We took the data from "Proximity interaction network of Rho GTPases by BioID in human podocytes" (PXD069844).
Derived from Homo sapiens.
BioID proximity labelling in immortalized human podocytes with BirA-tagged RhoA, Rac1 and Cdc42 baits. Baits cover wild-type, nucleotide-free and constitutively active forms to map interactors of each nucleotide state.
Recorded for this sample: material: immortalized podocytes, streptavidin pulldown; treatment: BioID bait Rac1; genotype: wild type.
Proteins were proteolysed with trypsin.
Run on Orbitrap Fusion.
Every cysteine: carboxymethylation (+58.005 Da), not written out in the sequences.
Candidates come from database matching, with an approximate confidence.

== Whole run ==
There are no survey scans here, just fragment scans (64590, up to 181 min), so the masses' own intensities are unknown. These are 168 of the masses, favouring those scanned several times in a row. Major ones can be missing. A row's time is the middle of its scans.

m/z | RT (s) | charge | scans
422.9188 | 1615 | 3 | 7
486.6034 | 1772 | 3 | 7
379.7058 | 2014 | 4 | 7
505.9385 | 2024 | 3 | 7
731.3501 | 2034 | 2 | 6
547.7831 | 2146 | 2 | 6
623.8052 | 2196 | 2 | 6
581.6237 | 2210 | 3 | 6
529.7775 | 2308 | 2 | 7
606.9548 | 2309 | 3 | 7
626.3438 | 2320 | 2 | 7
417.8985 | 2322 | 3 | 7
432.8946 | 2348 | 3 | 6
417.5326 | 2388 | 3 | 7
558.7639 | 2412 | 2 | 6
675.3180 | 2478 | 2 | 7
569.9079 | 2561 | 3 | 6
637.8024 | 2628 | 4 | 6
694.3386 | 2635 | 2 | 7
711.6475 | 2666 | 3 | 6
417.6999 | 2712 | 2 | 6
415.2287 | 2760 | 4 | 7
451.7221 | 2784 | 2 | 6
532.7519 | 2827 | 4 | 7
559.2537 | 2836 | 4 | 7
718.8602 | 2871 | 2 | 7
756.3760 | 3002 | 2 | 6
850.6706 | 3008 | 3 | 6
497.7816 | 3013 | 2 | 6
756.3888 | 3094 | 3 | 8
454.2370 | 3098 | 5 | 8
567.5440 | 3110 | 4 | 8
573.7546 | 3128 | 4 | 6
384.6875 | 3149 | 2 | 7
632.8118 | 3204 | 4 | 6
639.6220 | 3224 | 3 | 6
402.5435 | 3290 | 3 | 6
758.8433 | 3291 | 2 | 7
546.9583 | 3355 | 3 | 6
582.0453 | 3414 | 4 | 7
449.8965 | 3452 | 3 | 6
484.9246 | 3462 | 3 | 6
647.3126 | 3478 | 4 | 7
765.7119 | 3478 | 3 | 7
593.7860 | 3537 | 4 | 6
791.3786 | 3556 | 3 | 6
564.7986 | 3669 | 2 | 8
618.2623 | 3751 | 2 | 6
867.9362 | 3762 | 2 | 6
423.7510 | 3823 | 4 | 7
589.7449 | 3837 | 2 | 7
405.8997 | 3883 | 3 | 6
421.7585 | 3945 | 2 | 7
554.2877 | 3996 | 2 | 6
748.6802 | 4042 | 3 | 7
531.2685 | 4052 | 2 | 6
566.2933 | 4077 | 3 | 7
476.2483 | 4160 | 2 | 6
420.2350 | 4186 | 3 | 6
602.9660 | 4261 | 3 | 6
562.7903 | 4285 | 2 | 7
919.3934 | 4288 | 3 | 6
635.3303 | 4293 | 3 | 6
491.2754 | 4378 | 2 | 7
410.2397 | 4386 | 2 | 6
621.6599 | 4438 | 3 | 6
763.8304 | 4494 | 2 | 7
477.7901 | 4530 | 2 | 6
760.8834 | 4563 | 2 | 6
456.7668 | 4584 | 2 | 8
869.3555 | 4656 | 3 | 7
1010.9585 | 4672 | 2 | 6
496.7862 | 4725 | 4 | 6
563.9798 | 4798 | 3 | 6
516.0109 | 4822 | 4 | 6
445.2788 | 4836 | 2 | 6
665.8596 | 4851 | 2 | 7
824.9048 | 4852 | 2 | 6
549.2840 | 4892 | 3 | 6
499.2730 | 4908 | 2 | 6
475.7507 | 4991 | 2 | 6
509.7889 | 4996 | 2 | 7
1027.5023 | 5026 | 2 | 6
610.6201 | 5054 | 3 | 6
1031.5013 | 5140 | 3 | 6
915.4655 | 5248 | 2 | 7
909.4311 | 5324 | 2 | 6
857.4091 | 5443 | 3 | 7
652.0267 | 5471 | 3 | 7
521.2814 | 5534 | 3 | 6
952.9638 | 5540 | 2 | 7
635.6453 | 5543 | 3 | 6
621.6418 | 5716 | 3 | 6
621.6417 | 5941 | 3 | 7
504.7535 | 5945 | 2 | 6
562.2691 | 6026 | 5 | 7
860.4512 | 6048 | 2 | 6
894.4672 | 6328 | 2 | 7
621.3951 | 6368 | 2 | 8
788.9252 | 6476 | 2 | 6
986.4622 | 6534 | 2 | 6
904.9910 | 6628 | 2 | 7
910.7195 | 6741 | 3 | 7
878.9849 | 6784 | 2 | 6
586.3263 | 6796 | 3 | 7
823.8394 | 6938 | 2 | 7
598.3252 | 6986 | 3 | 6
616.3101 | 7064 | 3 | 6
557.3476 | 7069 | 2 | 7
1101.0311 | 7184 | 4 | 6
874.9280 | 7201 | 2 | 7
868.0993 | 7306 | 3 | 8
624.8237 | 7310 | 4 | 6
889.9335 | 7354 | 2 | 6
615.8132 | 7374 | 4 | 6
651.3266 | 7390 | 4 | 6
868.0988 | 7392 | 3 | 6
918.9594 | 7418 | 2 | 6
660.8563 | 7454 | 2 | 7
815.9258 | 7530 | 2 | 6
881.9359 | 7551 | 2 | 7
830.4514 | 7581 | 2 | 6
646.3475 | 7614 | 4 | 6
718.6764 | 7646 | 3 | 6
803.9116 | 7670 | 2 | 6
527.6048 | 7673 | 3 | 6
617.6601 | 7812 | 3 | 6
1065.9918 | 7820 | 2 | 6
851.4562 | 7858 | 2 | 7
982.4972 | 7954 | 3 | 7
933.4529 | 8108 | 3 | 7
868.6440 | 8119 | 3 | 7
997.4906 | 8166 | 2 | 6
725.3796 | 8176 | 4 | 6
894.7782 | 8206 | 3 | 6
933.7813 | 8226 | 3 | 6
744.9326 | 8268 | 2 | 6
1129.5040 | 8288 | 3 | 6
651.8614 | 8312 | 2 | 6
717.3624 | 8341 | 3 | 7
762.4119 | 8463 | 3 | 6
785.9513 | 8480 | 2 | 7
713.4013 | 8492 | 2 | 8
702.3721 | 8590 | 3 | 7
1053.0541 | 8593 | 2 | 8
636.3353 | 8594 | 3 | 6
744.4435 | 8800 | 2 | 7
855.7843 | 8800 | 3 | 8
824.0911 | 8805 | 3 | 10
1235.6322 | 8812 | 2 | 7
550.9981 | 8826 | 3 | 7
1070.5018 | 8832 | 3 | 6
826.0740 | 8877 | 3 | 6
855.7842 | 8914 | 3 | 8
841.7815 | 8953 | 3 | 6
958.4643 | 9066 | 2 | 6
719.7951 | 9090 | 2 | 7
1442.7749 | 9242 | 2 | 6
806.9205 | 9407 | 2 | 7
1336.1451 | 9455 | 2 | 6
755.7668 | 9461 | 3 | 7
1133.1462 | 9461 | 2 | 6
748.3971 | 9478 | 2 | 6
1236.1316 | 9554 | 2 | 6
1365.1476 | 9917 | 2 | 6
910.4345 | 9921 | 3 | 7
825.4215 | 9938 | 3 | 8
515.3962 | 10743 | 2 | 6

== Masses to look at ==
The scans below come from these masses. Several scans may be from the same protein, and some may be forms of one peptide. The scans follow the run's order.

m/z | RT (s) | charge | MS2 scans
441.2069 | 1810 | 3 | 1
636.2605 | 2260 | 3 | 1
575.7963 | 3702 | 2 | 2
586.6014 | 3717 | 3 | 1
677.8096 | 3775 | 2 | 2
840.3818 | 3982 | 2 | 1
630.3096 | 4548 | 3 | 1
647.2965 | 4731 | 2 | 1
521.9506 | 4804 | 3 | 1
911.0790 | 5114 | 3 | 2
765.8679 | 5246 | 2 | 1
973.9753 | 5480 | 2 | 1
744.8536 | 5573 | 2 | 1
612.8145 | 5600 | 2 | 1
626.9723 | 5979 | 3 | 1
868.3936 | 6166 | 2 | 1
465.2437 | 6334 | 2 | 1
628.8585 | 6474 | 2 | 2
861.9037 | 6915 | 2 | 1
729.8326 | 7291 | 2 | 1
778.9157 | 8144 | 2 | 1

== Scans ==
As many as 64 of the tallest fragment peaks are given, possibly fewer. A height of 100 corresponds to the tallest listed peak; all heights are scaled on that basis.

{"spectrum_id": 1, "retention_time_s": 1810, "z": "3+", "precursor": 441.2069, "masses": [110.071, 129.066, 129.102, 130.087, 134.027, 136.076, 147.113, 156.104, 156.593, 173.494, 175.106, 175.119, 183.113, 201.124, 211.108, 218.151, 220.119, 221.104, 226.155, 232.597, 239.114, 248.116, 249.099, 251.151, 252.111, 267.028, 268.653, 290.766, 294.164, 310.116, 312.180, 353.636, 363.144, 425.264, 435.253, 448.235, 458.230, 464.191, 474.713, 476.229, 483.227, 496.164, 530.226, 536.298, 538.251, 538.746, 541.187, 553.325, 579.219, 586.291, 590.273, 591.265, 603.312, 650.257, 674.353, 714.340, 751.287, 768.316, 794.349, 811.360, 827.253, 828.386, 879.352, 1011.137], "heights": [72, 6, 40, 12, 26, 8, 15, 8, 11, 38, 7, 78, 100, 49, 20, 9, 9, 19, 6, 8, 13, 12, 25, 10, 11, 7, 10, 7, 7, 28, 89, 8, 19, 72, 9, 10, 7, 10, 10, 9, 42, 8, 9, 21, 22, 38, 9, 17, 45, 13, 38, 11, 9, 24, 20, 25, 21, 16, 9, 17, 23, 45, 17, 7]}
Ions assigned:
ion	m/z
y1+	175.119
y2+	312.180
y2++	156.593
y3+	425.264
y4+	553.325
y5+	714.340
y6+	828.386
y7++	483.227
y4-NH3+	536.298
y4-NH3++	268.653
y6-NH3+	811.360
y7-NH3++	474.713
y8-NH3++	538.746
b2-H2O+	211.108
b4-H2O+	476.229
b4-NH3++	239.114
b5-H2O+	590.273
b5-NH3+	591.265
b6-H2O+	751.287
b7-H2O+	879.352
a2+	201.124
internal-LH	251.151
internal-HN	252.111
internal-QHNC	541.187
H immonium	110.071
Top hit: EVQHNCQLHR
Match probability: 0.99
Other possibilities: none close
Probably co-isolated: HGDPGDAAQQEAK/3 at m/z 441.87, with y1+ 147.113, y2+ 218.151, b3+ 310.116, b5+ 464.191, b6+ 579.219, y5+ 603.312, b7+ 650.257, y6+ 674.353

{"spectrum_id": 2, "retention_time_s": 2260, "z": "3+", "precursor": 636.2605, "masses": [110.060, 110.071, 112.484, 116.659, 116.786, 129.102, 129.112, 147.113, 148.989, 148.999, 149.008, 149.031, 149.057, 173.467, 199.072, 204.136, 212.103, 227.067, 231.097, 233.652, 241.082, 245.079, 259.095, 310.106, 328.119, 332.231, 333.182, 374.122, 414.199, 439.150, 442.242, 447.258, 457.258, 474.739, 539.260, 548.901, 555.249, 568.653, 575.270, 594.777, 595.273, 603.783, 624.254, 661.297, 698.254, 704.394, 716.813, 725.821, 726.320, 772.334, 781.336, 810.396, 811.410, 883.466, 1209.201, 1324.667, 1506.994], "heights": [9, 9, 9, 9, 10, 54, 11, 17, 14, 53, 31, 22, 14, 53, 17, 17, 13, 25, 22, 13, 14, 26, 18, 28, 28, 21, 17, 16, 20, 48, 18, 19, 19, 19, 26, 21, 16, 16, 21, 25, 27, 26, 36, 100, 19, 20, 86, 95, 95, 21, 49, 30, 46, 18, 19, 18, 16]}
Ions assigned:
ion	m/z
y1+	147.113
y2+	204.136
y3+	332.231
y4+	447.258
y6+	704.394
y8++	474.739
y9++	539.260
y10++	603.783
y11++	661.297
y12++	725.821
b2+	227.067
b3+	328.119
y1-H2O+	129.102
y10-H2O++	594.777
y10-NH3++	595.273
y12-H2O++	716.813
y13-H2O++	781.336
b3-H2O+	310.106
b4-H2O+	439.150
a2+	199.072
internal-TE	231.097
internal-EE-H2O	241.082
internal-ED	245.079
internal-EE	259.095
internal-EED	374.122
y12++ isotope	726.320
Top hit: (-17.03)-QDTEEDEEEDEKDKGK
Match probability: 0.99
Other possibilities: none close

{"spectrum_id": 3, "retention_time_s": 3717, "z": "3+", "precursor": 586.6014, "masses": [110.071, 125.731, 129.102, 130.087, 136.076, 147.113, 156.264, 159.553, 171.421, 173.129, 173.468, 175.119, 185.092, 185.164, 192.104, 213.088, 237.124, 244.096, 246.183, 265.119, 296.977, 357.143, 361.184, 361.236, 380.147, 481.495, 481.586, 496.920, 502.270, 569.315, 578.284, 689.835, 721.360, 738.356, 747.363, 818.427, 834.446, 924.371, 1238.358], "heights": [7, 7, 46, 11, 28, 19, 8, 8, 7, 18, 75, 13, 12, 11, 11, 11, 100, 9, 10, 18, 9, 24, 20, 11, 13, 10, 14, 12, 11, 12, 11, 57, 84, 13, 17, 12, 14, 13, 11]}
Ions assigned:
ion	m/z
y1+	147.113
y6+	721.360
y6++	361.184
y7+	834.446
y13++	689.835
b2+	265.119
b3+	380.147
b9+	924.371
y1-H2O+	129.102
y1-NH3+	130.087
a2+	237.124
internal-PS	185.092
internal-DP	213.088
internal-DPSG	357.143
Y immonium	136.076
Top hit: TYDPSGDSTLPTCSKK
Match probability: 0.90
Other possibilities: none close

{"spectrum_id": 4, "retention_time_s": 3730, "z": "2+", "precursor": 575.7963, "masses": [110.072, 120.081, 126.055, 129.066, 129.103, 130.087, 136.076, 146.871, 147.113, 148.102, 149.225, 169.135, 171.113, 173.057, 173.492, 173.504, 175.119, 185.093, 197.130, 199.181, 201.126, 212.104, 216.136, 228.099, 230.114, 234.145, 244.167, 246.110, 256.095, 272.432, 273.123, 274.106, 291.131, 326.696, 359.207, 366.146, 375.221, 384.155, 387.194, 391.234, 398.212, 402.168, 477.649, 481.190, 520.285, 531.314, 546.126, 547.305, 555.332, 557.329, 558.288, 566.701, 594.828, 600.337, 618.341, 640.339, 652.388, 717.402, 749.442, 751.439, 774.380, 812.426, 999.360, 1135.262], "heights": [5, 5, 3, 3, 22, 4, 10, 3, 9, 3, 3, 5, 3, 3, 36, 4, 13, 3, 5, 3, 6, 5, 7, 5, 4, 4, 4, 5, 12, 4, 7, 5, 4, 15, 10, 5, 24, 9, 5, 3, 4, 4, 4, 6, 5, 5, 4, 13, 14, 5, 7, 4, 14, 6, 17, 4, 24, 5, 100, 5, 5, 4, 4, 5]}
Ions assigned:
ion	m/z
y1+	175.119
y3+	359.207
y5+	555.332
y6+	652.388
y6++	326.696
y7+	749.442
y7++	375.221
b2+	173.057
b3+	274.106
b4+	402.168
b3-H2O+	256.095
b4-H2O+	384.155
b8-H2O+	774.380
a3+	246.110
internal-PV-CO	169.135
internal-PS	185.093
internal-PV	197.130
internal-TQ-H2O	212.104
internal-TQ	230.114
Top hit: N(+0.98)GTQPPPVPSR
Match probability: 0.99
Other possibilities: none close

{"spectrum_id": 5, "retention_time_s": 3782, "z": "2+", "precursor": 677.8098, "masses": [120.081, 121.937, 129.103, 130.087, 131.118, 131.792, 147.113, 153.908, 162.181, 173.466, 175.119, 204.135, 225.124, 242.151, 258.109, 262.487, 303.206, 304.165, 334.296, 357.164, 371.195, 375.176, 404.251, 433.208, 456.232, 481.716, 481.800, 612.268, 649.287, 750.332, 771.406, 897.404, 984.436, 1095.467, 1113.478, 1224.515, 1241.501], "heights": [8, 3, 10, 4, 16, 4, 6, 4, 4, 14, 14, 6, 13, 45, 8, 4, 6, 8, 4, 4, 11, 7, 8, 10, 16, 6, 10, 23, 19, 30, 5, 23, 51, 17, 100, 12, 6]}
Ions assigned:
ion	m/z
y1+	175.119
y2+	304.165
y3+	433.208
y5+	649.287
y6+	750.332
y7+	897.404
y8+	984.436
y9+	1113.478
b2+	242.151
b3+	371.195
y9-H2O+	1095.467
y10-NH3+	1224.515
y10-H2O++	612.268
b2-NH3+	225.124
internal-QE	258.109
F immonium	120.081
Top hit: IQESFTSEEER
Match probability: 0.99
Other possibilities: none close

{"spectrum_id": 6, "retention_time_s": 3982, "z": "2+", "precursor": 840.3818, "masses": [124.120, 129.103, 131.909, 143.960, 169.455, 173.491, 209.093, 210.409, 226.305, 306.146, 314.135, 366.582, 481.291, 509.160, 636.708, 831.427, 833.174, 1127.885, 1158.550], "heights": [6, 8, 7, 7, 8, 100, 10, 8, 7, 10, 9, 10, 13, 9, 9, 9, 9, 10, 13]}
Ions assigned:
ion	m/z
y10+	1158.550
b2+	209.093
b3+	306.146
y1-H2O+	129.103
Top hit: (-17.03)-QPPSEGPSNYDSYKK
Match probability: 0.60
Other possibilities: none close

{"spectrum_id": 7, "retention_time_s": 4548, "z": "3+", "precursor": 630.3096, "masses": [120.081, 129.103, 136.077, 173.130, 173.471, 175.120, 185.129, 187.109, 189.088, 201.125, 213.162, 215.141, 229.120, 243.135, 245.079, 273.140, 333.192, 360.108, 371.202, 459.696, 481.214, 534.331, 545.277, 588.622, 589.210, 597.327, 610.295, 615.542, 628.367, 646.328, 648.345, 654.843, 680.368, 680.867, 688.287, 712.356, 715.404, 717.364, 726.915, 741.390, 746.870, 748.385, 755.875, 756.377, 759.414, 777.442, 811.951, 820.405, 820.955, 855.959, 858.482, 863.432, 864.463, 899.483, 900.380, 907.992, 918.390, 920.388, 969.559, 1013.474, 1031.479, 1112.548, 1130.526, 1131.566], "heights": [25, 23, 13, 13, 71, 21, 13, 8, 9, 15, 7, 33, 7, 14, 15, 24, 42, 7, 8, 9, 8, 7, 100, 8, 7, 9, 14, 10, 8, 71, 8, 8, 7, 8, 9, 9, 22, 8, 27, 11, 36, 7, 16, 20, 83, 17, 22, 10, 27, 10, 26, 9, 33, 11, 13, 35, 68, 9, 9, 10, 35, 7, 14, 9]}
Ions assigned:
ion	m/z
y1+	175.120
y3+	333.192
y5+	545.277
y5++	273.140
y6+	646.328
y7+	759.414
y8+	858.482
b8+	918.390
b8++	459.696
b9+	1031.479
b10+	1130.526
y7-H2O+	741.390
y7-H2O++	371.202
b8-H2O+	900.380
b9-H2O+	1013.474
b13-H2O++	712.356
internal-DED	360.108
Top hit: ETKAEDEDIVLTPDGTR
Match probability: 0.90
Other possibilities: none close

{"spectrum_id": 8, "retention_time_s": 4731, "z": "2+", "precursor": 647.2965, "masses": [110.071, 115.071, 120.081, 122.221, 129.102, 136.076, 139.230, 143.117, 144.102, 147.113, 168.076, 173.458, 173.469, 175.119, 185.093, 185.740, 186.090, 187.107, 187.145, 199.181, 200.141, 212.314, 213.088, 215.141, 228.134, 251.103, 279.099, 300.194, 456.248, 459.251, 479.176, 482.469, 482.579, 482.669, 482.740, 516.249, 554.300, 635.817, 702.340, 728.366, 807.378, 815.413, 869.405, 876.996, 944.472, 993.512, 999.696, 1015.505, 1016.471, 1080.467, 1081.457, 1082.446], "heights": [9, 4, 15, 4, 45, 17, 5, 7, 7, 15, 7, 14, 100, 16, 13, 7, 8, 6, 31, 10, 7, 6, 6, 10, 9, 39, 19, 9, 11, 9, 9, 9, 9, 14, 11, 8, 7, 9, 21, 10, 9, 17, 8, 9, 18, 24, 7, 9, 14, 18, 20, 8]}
Ions assigned:
ion	m/z
y1+	175.119
y3+	459.251
y5+	702.340
y6+	815.413
y7+	944.472
y8+	1015.505
b2+	279.099
b4+	479.176
a2+	251.103
H immonium	110.071
F immonium	120.081
Y immonium	136.076
Top hit: DYAEIQDFHR
Match probability: 0.99
Other possibilities: none close

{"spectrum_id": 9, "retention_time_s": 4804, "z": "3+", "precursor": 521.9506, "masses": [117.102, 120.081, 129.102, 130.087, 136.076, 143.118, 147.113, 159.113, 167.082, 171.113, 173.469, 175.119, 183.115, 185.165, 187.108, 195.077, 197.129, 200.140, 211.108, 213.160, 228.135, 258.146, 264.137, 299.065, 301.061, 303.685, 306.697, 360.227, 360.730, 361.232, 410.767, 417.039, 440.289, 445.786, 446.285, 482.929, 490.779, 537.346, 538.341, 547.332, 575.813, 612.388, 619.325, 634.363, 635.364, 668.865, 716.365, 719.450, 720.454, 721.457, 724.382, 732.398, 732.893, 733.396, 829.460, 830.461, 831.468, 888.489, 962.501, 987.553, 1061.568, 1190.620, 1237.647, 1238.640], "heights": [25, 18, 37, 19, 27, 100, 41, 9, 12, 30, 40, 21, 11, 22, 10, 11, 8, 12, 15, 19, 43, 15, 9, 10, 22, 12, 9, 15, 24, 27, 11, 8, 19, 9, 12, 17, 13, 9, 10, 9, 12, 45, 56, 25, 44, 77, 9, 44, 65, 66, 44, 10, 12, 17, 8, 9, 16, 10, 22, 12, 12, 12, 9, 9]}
Ions assigned:
ion	m/z
y1+	147.113
y7+	888.489
y8+	987.553
y9++	575.813
y10+	1237.647
y10++	619.325
y11++	668.865
y12++	732.893
b2+	228.135
y1-H2O+	129.102
y1-NH3+	130.087
y2-H2O+	258.146
y12-NH3++	724.382
b2-NH3+	211.108
a2+	200.140
Y immonium	136.076
y12++ isotope	733.396
y10+ isotope	1238.640
Top hit: VQVSYVIRDEVEK
Match probability: 0.99
Other possibilities: none close

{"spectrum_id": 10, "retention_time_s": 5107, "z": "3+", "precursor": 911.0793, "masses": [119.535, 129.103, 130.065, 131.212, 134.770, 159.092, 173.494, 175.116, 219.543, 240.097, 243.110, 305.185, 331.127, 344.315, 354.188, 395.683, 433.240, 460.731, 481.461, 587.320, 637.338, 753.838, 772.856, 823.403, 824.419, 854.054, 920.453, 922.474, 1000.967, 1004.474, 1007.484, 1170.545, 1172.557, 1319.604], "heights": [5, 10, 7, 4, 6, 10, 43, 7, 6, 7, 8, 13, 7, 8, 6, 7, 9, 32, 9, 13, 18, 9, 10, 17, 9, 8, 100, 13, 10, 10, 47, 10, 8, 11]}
Ions assigned:
ion	m/z
y3+	305.185
y4+	433.240
y6+	637.338
y8+	823.403
y9+	920.453
y9++	460.731
y10+	1007.484
y11+	1170.545
b6+	587.320
b10+	1004.474
b12+	1319.604
y1-H2O+	129.103
b11-H2O+	1172.557
internal-QN	243.110
internal-SQD	331.127
W immonium	159.092
Top hit: KNASSVSQDSWEQNYSPGEGFQSAK
Match probability: 0.90
Other possibilities: none close

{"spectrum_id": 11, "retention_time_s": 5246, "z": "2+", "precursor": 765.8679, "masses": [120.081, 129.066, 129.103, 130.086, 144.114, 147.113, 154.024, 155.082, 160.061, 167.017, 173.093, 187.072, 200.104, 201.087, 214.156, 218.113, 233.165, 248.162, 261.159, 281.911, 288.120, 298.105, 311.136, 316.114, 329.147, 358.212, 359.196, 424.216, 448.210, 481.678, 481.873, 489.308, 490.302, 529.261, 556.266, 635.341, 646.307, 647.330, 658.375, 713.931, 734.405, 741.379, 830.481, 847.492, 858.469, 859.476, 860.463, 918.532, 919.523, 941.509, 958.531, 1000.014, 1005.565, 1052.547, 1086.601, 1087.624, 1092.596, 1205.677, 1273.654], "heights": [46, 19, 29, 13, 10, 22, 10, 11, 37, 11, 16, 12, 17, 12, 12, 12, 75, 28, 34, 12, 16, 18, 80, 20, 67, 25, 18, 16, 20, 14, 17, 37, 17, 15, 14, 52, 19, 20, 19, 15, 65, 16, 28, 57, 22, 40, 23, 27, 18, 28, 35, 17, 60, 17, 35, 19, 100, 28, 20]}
Ions assigned:
ion	m/z
y4+	448.210
y6+	646.307
y8+	858.469
b2+	201.087
b3+	316.114
y7-H2O+	741.379
b3-H2O+	298.105
a2+	173.093
a3+	288.120
Top hit: AEDEDIVLTPDGTR
Match probability: 0.90
Other possibilities: none close

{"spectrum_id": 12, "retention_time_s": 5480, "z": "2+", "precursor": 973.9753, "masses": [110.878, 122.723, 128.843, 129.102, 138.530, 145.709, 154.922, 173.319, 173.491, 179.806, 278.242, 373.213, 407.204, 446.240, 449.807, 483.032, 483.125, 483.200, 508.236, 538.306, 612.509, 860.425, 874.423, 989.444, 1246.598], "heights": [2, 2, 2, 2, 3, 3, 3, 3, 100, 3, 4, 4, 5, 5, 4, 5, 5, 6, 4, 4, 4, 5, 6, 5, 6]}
Ions assigned:
ion	m/z
y4+	446.240
y8+	860.425
y9+	989.444
y12+	1246.598
b5+	538.306
b4-H2O+	407.204
Top hit: ISHSLYSGIEGLDESPSR
Match probability: 0.90
Other possibilities: none close

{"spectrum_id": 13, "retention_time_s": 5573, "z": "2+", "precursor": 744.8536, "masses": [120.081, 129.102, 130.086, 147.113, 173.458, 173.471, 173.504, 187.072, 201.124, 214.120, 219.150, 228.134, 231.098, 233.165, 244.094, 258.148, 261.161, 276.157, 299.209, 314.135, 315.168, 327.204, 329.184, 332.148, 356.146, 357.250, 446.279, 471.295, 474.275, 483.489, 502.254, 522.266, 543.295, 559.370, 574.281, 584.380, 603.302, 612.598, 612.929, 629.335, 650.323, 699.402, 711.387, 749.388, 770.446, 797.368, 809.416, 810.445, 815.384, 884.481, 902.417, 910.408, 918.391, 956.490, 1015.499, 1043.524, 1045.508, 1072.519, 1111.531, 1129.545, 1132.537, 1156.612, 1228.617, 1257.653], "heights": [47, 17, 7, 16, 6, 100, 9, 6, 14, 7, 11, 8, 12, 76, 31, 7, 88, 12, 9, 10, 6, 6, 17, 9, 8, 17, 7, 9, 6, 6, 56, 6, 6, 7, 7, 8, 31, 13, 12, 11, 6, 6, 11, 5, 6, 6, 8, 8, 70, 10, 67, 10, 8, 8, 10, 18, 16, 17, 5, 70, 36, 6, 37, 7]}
Ions assigned:
ion	m/z
y1+	147.113
y3+	357.250
y4+	471.295
y5+	584.380
y6+	699.402
y7+	770.446
y8+	884.481
y9+	1045.508
y10+	1132.537
b3+	244.094
y1-H2O+	129.102
y1-NH3+	130.086
Top hit: AGDISCNADINPLK
Match probability: 0.90
Other possibilities: none close
Probably co-isolated: IFVGGLSPDTPEEK/2 at m/z 744.88, with b2+ 261.161, y2+ 276.157, b5+ 474.275, y4+ 502.254, y5+ 603.302, y7+ 815.384, y8+ 902.417, y9+ 1015.499, y10+ 1072.519, y11+ 1129.545, y12+ 1228.617

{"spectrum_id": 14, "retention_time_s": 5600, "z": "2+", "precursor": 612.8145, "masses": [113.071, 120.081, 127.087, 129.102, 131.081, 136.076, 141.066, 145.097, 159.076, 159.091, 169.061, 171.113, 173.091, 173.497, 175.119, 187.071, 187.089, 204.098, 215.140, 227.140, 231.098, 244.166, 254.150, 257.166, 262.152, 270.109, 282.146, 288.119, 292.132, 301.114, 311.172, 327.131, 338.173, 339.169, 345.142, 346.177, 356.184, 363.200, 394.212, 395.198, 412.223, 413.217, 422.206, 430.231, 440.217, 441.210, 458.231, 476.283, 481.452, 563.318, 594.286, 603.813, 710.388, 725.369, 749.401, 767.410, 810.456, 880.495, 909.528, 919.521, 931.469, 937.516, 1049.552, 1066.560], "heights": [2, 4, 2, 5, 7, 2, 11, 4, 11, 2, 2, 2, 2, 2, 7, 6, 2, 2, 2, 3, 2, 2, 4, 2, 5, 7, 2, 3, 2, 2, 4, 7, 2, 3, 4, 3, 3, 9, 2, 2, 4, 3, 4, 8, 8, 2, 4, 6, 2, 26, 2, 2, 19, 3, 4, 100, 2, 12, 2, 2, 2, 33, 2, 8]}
Ions assigned:
ion	m/z
y1+	175.119
y2+	262.152
y3+	363.200
y4+	476.283
y5+	563.318
y6+	710.388
y7+	767.410
y8+	880.495
y9+	937.516
y10+	1066.560
b2+	159.076
b3+	288.119
b4+	345.142
b5+	458.231
y3-NH3+	346.177
y7-H2O+	749.401
b2-H2O+	141.066
b3-H2O+	270.109
b4-H2O+	327.131
b5-H2O+	440.217
a2+	131.081
a5+	430.231
parent-H2O++	603.813
internal-EG-H2O	169.061
internal-GL	171.113
internal-EG	187.071
internal-IT	215.140
internal-TE	231.098
internal-GFS	292.132
F immonium	120.081
Top hit: GTEGLGFSITSR
Match probability: 0.99
Other possibilities: none close

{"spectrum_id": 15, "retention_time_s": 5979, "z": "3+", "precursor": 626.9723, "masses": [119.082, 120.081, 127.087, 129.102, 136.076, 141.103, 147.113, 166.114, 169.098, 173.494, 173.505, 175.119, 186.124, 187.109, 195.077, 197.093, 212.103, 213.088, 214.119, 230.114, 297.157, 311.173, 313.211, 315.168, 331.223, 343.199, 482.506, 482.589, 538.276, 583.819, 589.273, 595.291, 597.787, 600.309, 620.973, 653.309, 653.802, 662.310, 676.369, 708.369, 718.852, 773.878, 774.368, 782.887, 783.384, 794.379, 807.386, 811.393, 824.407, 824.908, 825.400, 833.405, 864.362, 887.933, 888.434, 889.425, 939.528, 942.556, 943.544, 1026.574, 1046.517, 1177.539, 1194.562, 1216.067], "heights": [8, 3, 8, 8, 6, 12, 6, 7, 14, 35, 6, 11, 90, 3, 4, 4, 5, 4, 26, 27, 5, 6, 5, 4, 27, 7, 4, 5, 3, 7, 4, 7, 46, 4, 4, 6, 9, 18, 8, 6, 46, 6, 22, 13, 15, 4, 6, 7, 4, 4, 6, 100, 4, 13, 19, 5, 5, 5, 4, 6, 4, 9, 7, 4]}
Ions assigned:
ion	m/z
y1+	175.119
y2+	331.223
y2++	166.114
y9+	1194.562
y9++	597.787
y10++	662.310
y11++	718.852
y12++	782.887
y13++	833.405
b2+	214.119
b3+	315.168
y2-H2O+	313.211
y9-NH3+	1177.539
y9-NH3++	589.273
y10-H2O++	653.309
y10-NH3++	653.802
y12-H2O++	773.878
y12-NH3++	774.368
y13-H2O++	824.407
y13-NH3++	824.908
b2-NH3+	197.093
b3-H2O+	297.157
a2+	186.124
parent-H2O+++	620.973
internal-TQ-H2O	212.103
internal-TQ	230.114
internal-TQI	343.199
F immonium	120.081
y12++ isotope	783.384
Top hit: NVTQIEPFCLETDRR
Match probability: 0.99
Other possibilities: none close

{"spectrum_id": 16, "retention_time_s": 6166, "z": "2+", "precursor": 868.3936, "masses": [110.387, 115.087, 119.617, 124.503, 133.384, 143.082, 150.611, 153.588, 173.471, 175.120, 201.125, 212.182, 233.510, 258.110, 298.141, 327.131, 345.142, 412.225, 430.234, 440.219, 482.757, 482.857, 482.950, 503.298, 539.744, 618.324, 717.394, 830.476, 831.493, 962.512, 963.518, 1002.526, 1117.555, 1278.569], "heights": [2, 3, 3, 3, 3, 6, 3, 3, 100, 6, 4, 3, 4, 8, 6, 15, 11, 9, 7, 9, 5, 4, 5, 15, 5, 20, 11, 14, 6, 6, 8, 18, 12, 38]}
Ions assigned:
ion	m/z
y1+	175.120
y4+	503.298
y5+	618.324
y6+	717.394
y7+	830.476
y9+	1002.526
y10+	1117.555
y11+	1278.569
b2+	143.082
b3+	258.110
b4+	345.142
b4-H2O+	327.131
b5-H2O+	440.219
a2+	115.087
internal-SI	201.125
Top hit: AADSICDGDLVDSQIR
Match probability: 0.99
Other possibilities: none close

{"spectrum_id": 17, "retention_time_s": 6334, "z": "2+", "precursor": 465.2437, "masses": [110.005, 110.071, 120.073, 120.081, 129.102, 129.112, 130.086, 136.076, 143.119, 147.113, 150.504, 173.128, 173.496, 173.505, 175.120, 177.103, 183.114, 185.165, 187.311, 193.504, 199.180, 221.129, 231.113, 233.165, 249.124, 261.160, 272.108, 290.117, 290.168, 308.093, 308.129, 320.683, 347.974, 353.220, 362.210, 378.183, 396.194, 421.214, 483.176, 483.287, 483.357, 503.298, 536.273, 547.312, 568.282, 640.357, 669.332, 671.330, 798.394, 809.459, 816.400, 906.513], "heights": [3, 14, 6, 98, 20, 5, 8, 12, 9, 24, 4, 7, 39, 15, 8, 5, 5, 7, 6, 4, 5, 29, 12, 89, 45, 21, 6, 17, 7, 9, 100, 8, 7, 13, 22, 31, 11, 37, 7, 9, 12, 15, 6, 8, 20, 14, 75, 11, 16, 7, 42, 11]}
Ions assigned:
ion	m/z
y1+	147.113
y2+	308.129
y3+	421.214
y4+	568.282
y5+	669.332
y6+	816.400
b2+	261.160
b3+	362.210
y1-H2O+	129.102
y1-NH3+	130.086
y2-H2O+	290.117
y6-H2O+	798.394
a2+	233.165
internal-FT-CO	221.129
internal-FT-H2O	231.113
internal-FT	249.124
internal-FTF-H2O	378.183
internal-FTF	396.194
F immonium	120.081
Top hit: IFTFICK
Match probability: 0.99
Other possibilities: none close

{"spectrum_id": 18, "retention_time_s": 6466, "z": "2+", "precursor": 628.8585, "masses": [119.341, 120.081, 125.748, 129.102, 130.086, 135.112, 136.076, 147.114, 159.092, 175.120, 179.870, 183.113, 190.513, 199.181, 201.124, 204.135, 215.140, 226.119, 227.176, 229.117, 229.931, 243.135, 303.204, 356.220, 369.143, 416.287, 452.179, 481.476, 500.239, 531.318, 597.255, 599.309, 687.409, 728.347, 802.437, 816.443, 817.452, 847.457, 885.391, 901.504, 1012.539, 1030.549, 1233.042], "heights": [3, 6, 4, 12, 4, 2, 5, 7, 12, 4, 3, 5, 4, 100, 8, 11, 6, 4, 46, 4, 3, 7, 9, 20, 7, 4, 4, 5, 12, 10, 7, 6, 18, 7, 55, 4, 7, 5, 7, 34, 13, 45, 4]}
Ions assigned:
ion	m/z
y1+	147.114
y2+	204.135
y3+	303.204
y4+	416.287
y5+	531.318
y7+	687.409
y8+	802.437
y9+	901.504
y10+	1030.549
b2+	227.176
b3+	356.220
y1-H2O+	129.102
y1-NH3+	130.086
y10-H2O+	1012.539
a2+	199.181
internal-IE-CO	215.140
internal-IE	243.135
Top hit: LIEVN(+0.98)GVDLVGK
Match probability: 0.99
Other possibilities: none close

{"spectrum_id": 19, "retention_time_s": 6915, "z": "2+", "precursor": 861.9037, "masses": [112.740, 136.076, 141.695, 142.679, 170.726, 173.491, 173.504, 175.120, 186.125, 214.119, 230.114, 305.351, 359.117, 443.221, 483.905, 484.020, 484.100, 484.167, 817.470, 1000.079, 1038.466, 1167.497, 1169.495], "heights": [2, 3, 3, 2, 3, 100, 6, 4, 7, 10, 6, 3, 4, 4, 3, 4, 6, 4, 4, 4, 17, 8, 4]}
Relative to scan 15, the neutral mass is about 156.10 Da lighter. The peaks in common include that scan's b2+ and y1+. Moved by the same mass: scan 15's y9+ to 1038.466 (y8+ here).
Ions assigned:
ion	m/z
y1+	175.120
y8+	1038.466
y9+	1167.497
b2+	214.119
b4+	443.221
a2+	186.125
Top hit: NVTQIEPFCLETDR
Match probability: 0.90
Other possibilities: none close

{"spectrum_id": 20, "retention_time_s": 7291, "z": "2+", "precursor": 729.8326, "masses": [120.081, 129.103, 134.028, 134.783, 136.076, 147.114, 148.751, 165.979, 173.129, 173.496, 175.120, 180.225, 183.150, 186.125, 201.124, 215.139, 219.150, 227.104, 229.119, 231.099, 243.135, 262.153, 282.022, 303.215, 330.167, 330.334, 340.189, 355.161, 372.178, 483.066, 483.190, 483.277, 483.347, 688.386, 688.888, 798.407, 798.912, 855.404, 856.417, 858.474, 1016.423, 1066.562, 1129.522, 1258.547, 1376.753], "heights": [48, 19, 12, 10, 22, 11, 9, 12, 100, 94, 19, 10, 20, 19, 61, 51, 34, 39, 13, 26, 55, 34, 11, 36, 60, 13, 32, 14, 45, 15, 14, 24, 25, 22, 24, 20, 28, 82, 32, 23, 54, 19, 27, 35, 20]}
Ions assigned:
ion	m/z
y1+	175.120
y2+	262.153
y7+	855.404
y8+	1016.423
y10+	1258.547
b2+	201.124
b3+	330.167
a2+	173.129
F immonium	120.081
Top hit: TVEICPFSFDSR
Match probability: 0.99
Other possibilities: none close

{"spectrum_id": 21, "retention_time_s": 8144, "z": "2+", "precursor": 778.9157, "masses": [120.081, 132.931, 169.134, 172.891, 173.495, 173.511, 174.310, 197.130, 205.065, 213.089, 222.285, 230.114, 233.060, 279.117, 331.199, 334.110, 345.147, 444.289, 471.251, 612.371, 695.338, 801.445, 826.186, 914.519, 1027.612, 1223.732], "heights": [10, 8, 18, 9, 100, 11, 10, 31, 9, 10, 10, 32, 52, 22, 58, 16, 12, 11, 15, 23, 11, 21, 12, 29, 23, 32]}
Ions assigned:
ion	m/z
y3+	331.199
y4+	444.289
y7+	801.445
y8+	914.519
y9+	1027.612
y11+	1223.732
y11++	612.371
b2+	233.060
b3+	334.110
a2+	205.065
internal-PV-CO	169.134
internal-PV	197.130
internal-IIDE	471.251
Top hit: CATPVIIDEILPSK
Match probability: 0.99
Other possibilities: none close

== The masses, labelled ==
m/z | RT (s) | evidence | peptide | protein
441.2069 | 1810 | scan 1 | EVQHNCQLHR | GULP1
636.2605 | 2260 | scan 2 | (-17.03)-QDTEEDEEEDEKDKGK | NUDC
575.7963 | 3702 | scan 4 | N(+0.98)GTQPPPVPSR | GULP1
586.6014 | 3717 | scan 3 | TYDPSGDSTLPTCSKK | NOP58
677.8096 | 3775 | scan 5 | IQESFTSEEER | PARD3
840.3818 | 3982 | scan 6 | (-17.03)-QPPSEGPSNYDSYKK (uncertain) | PARD3, if the peptide is right
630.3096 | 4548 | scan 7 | ETKAEDEDIVLTPDGTR | PARD3
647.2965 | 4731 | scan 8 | DYAEIQDFHR | PARD3
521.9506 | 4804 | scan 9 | VQVSYVIRDEVEK | WDR48
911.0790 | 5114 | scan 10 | KNASSVSQDSWEQNYSPGEGFQSAK | PARD3
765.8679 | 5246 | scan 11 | AEDEDIVLTPDGTR | PARD3
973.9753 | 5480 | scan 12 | ISHSLYSGIEGLDESPSR | PARD3
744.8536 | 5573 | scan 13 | AGDISCNADINPLK | ITGA2
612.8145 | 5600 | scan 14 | GTEGLGFSITSR | PARD3
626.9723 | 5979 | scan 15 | NVTQIEPFCLETDRR | TPX2
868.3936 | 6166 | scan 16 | AADSICDGDLVDSQIR | RFC1
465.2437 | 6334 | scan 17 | IFTFICK | GULP1
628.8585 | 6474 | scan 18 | LIEVN(+0.98)GVDLVGK | PARD3
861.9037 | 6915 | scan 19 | NVTQIEPFCLETDR | TPX2
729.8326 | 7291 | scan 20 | TVEICPFSFDSR | TPX2
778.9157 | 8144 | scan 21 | CATPVIIDEILPSK | TPX2

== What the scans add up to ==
- Scans 1, 4 and 17: 3 peptides of PTB domain-containing engulfment adapter protein 1 (GULP1, Q9UBP9). These scans cover residues 88-97, 110-116 and 235-245 of its 304 residues.
- Scans 5, 7, 8, 10, 11, 12, 14 and 18: 8 peptides of Partitioning defective 3 homolog (PARD3, Q8TEW0). These scans cover residues 467-478, 511-522, 568-584, 714-731, 1043-1053, 1079-1088 and 1230-1254 of its 1356 residues. Scan 6 may belong here too.
- Scans 15, 19, 20 and 21: 4 peptides of Targeting protein for Xklp2 (TPX2, Q9ULW0). These scans cover residues 145-158, 532-543 and 586-600 of its 747 residues.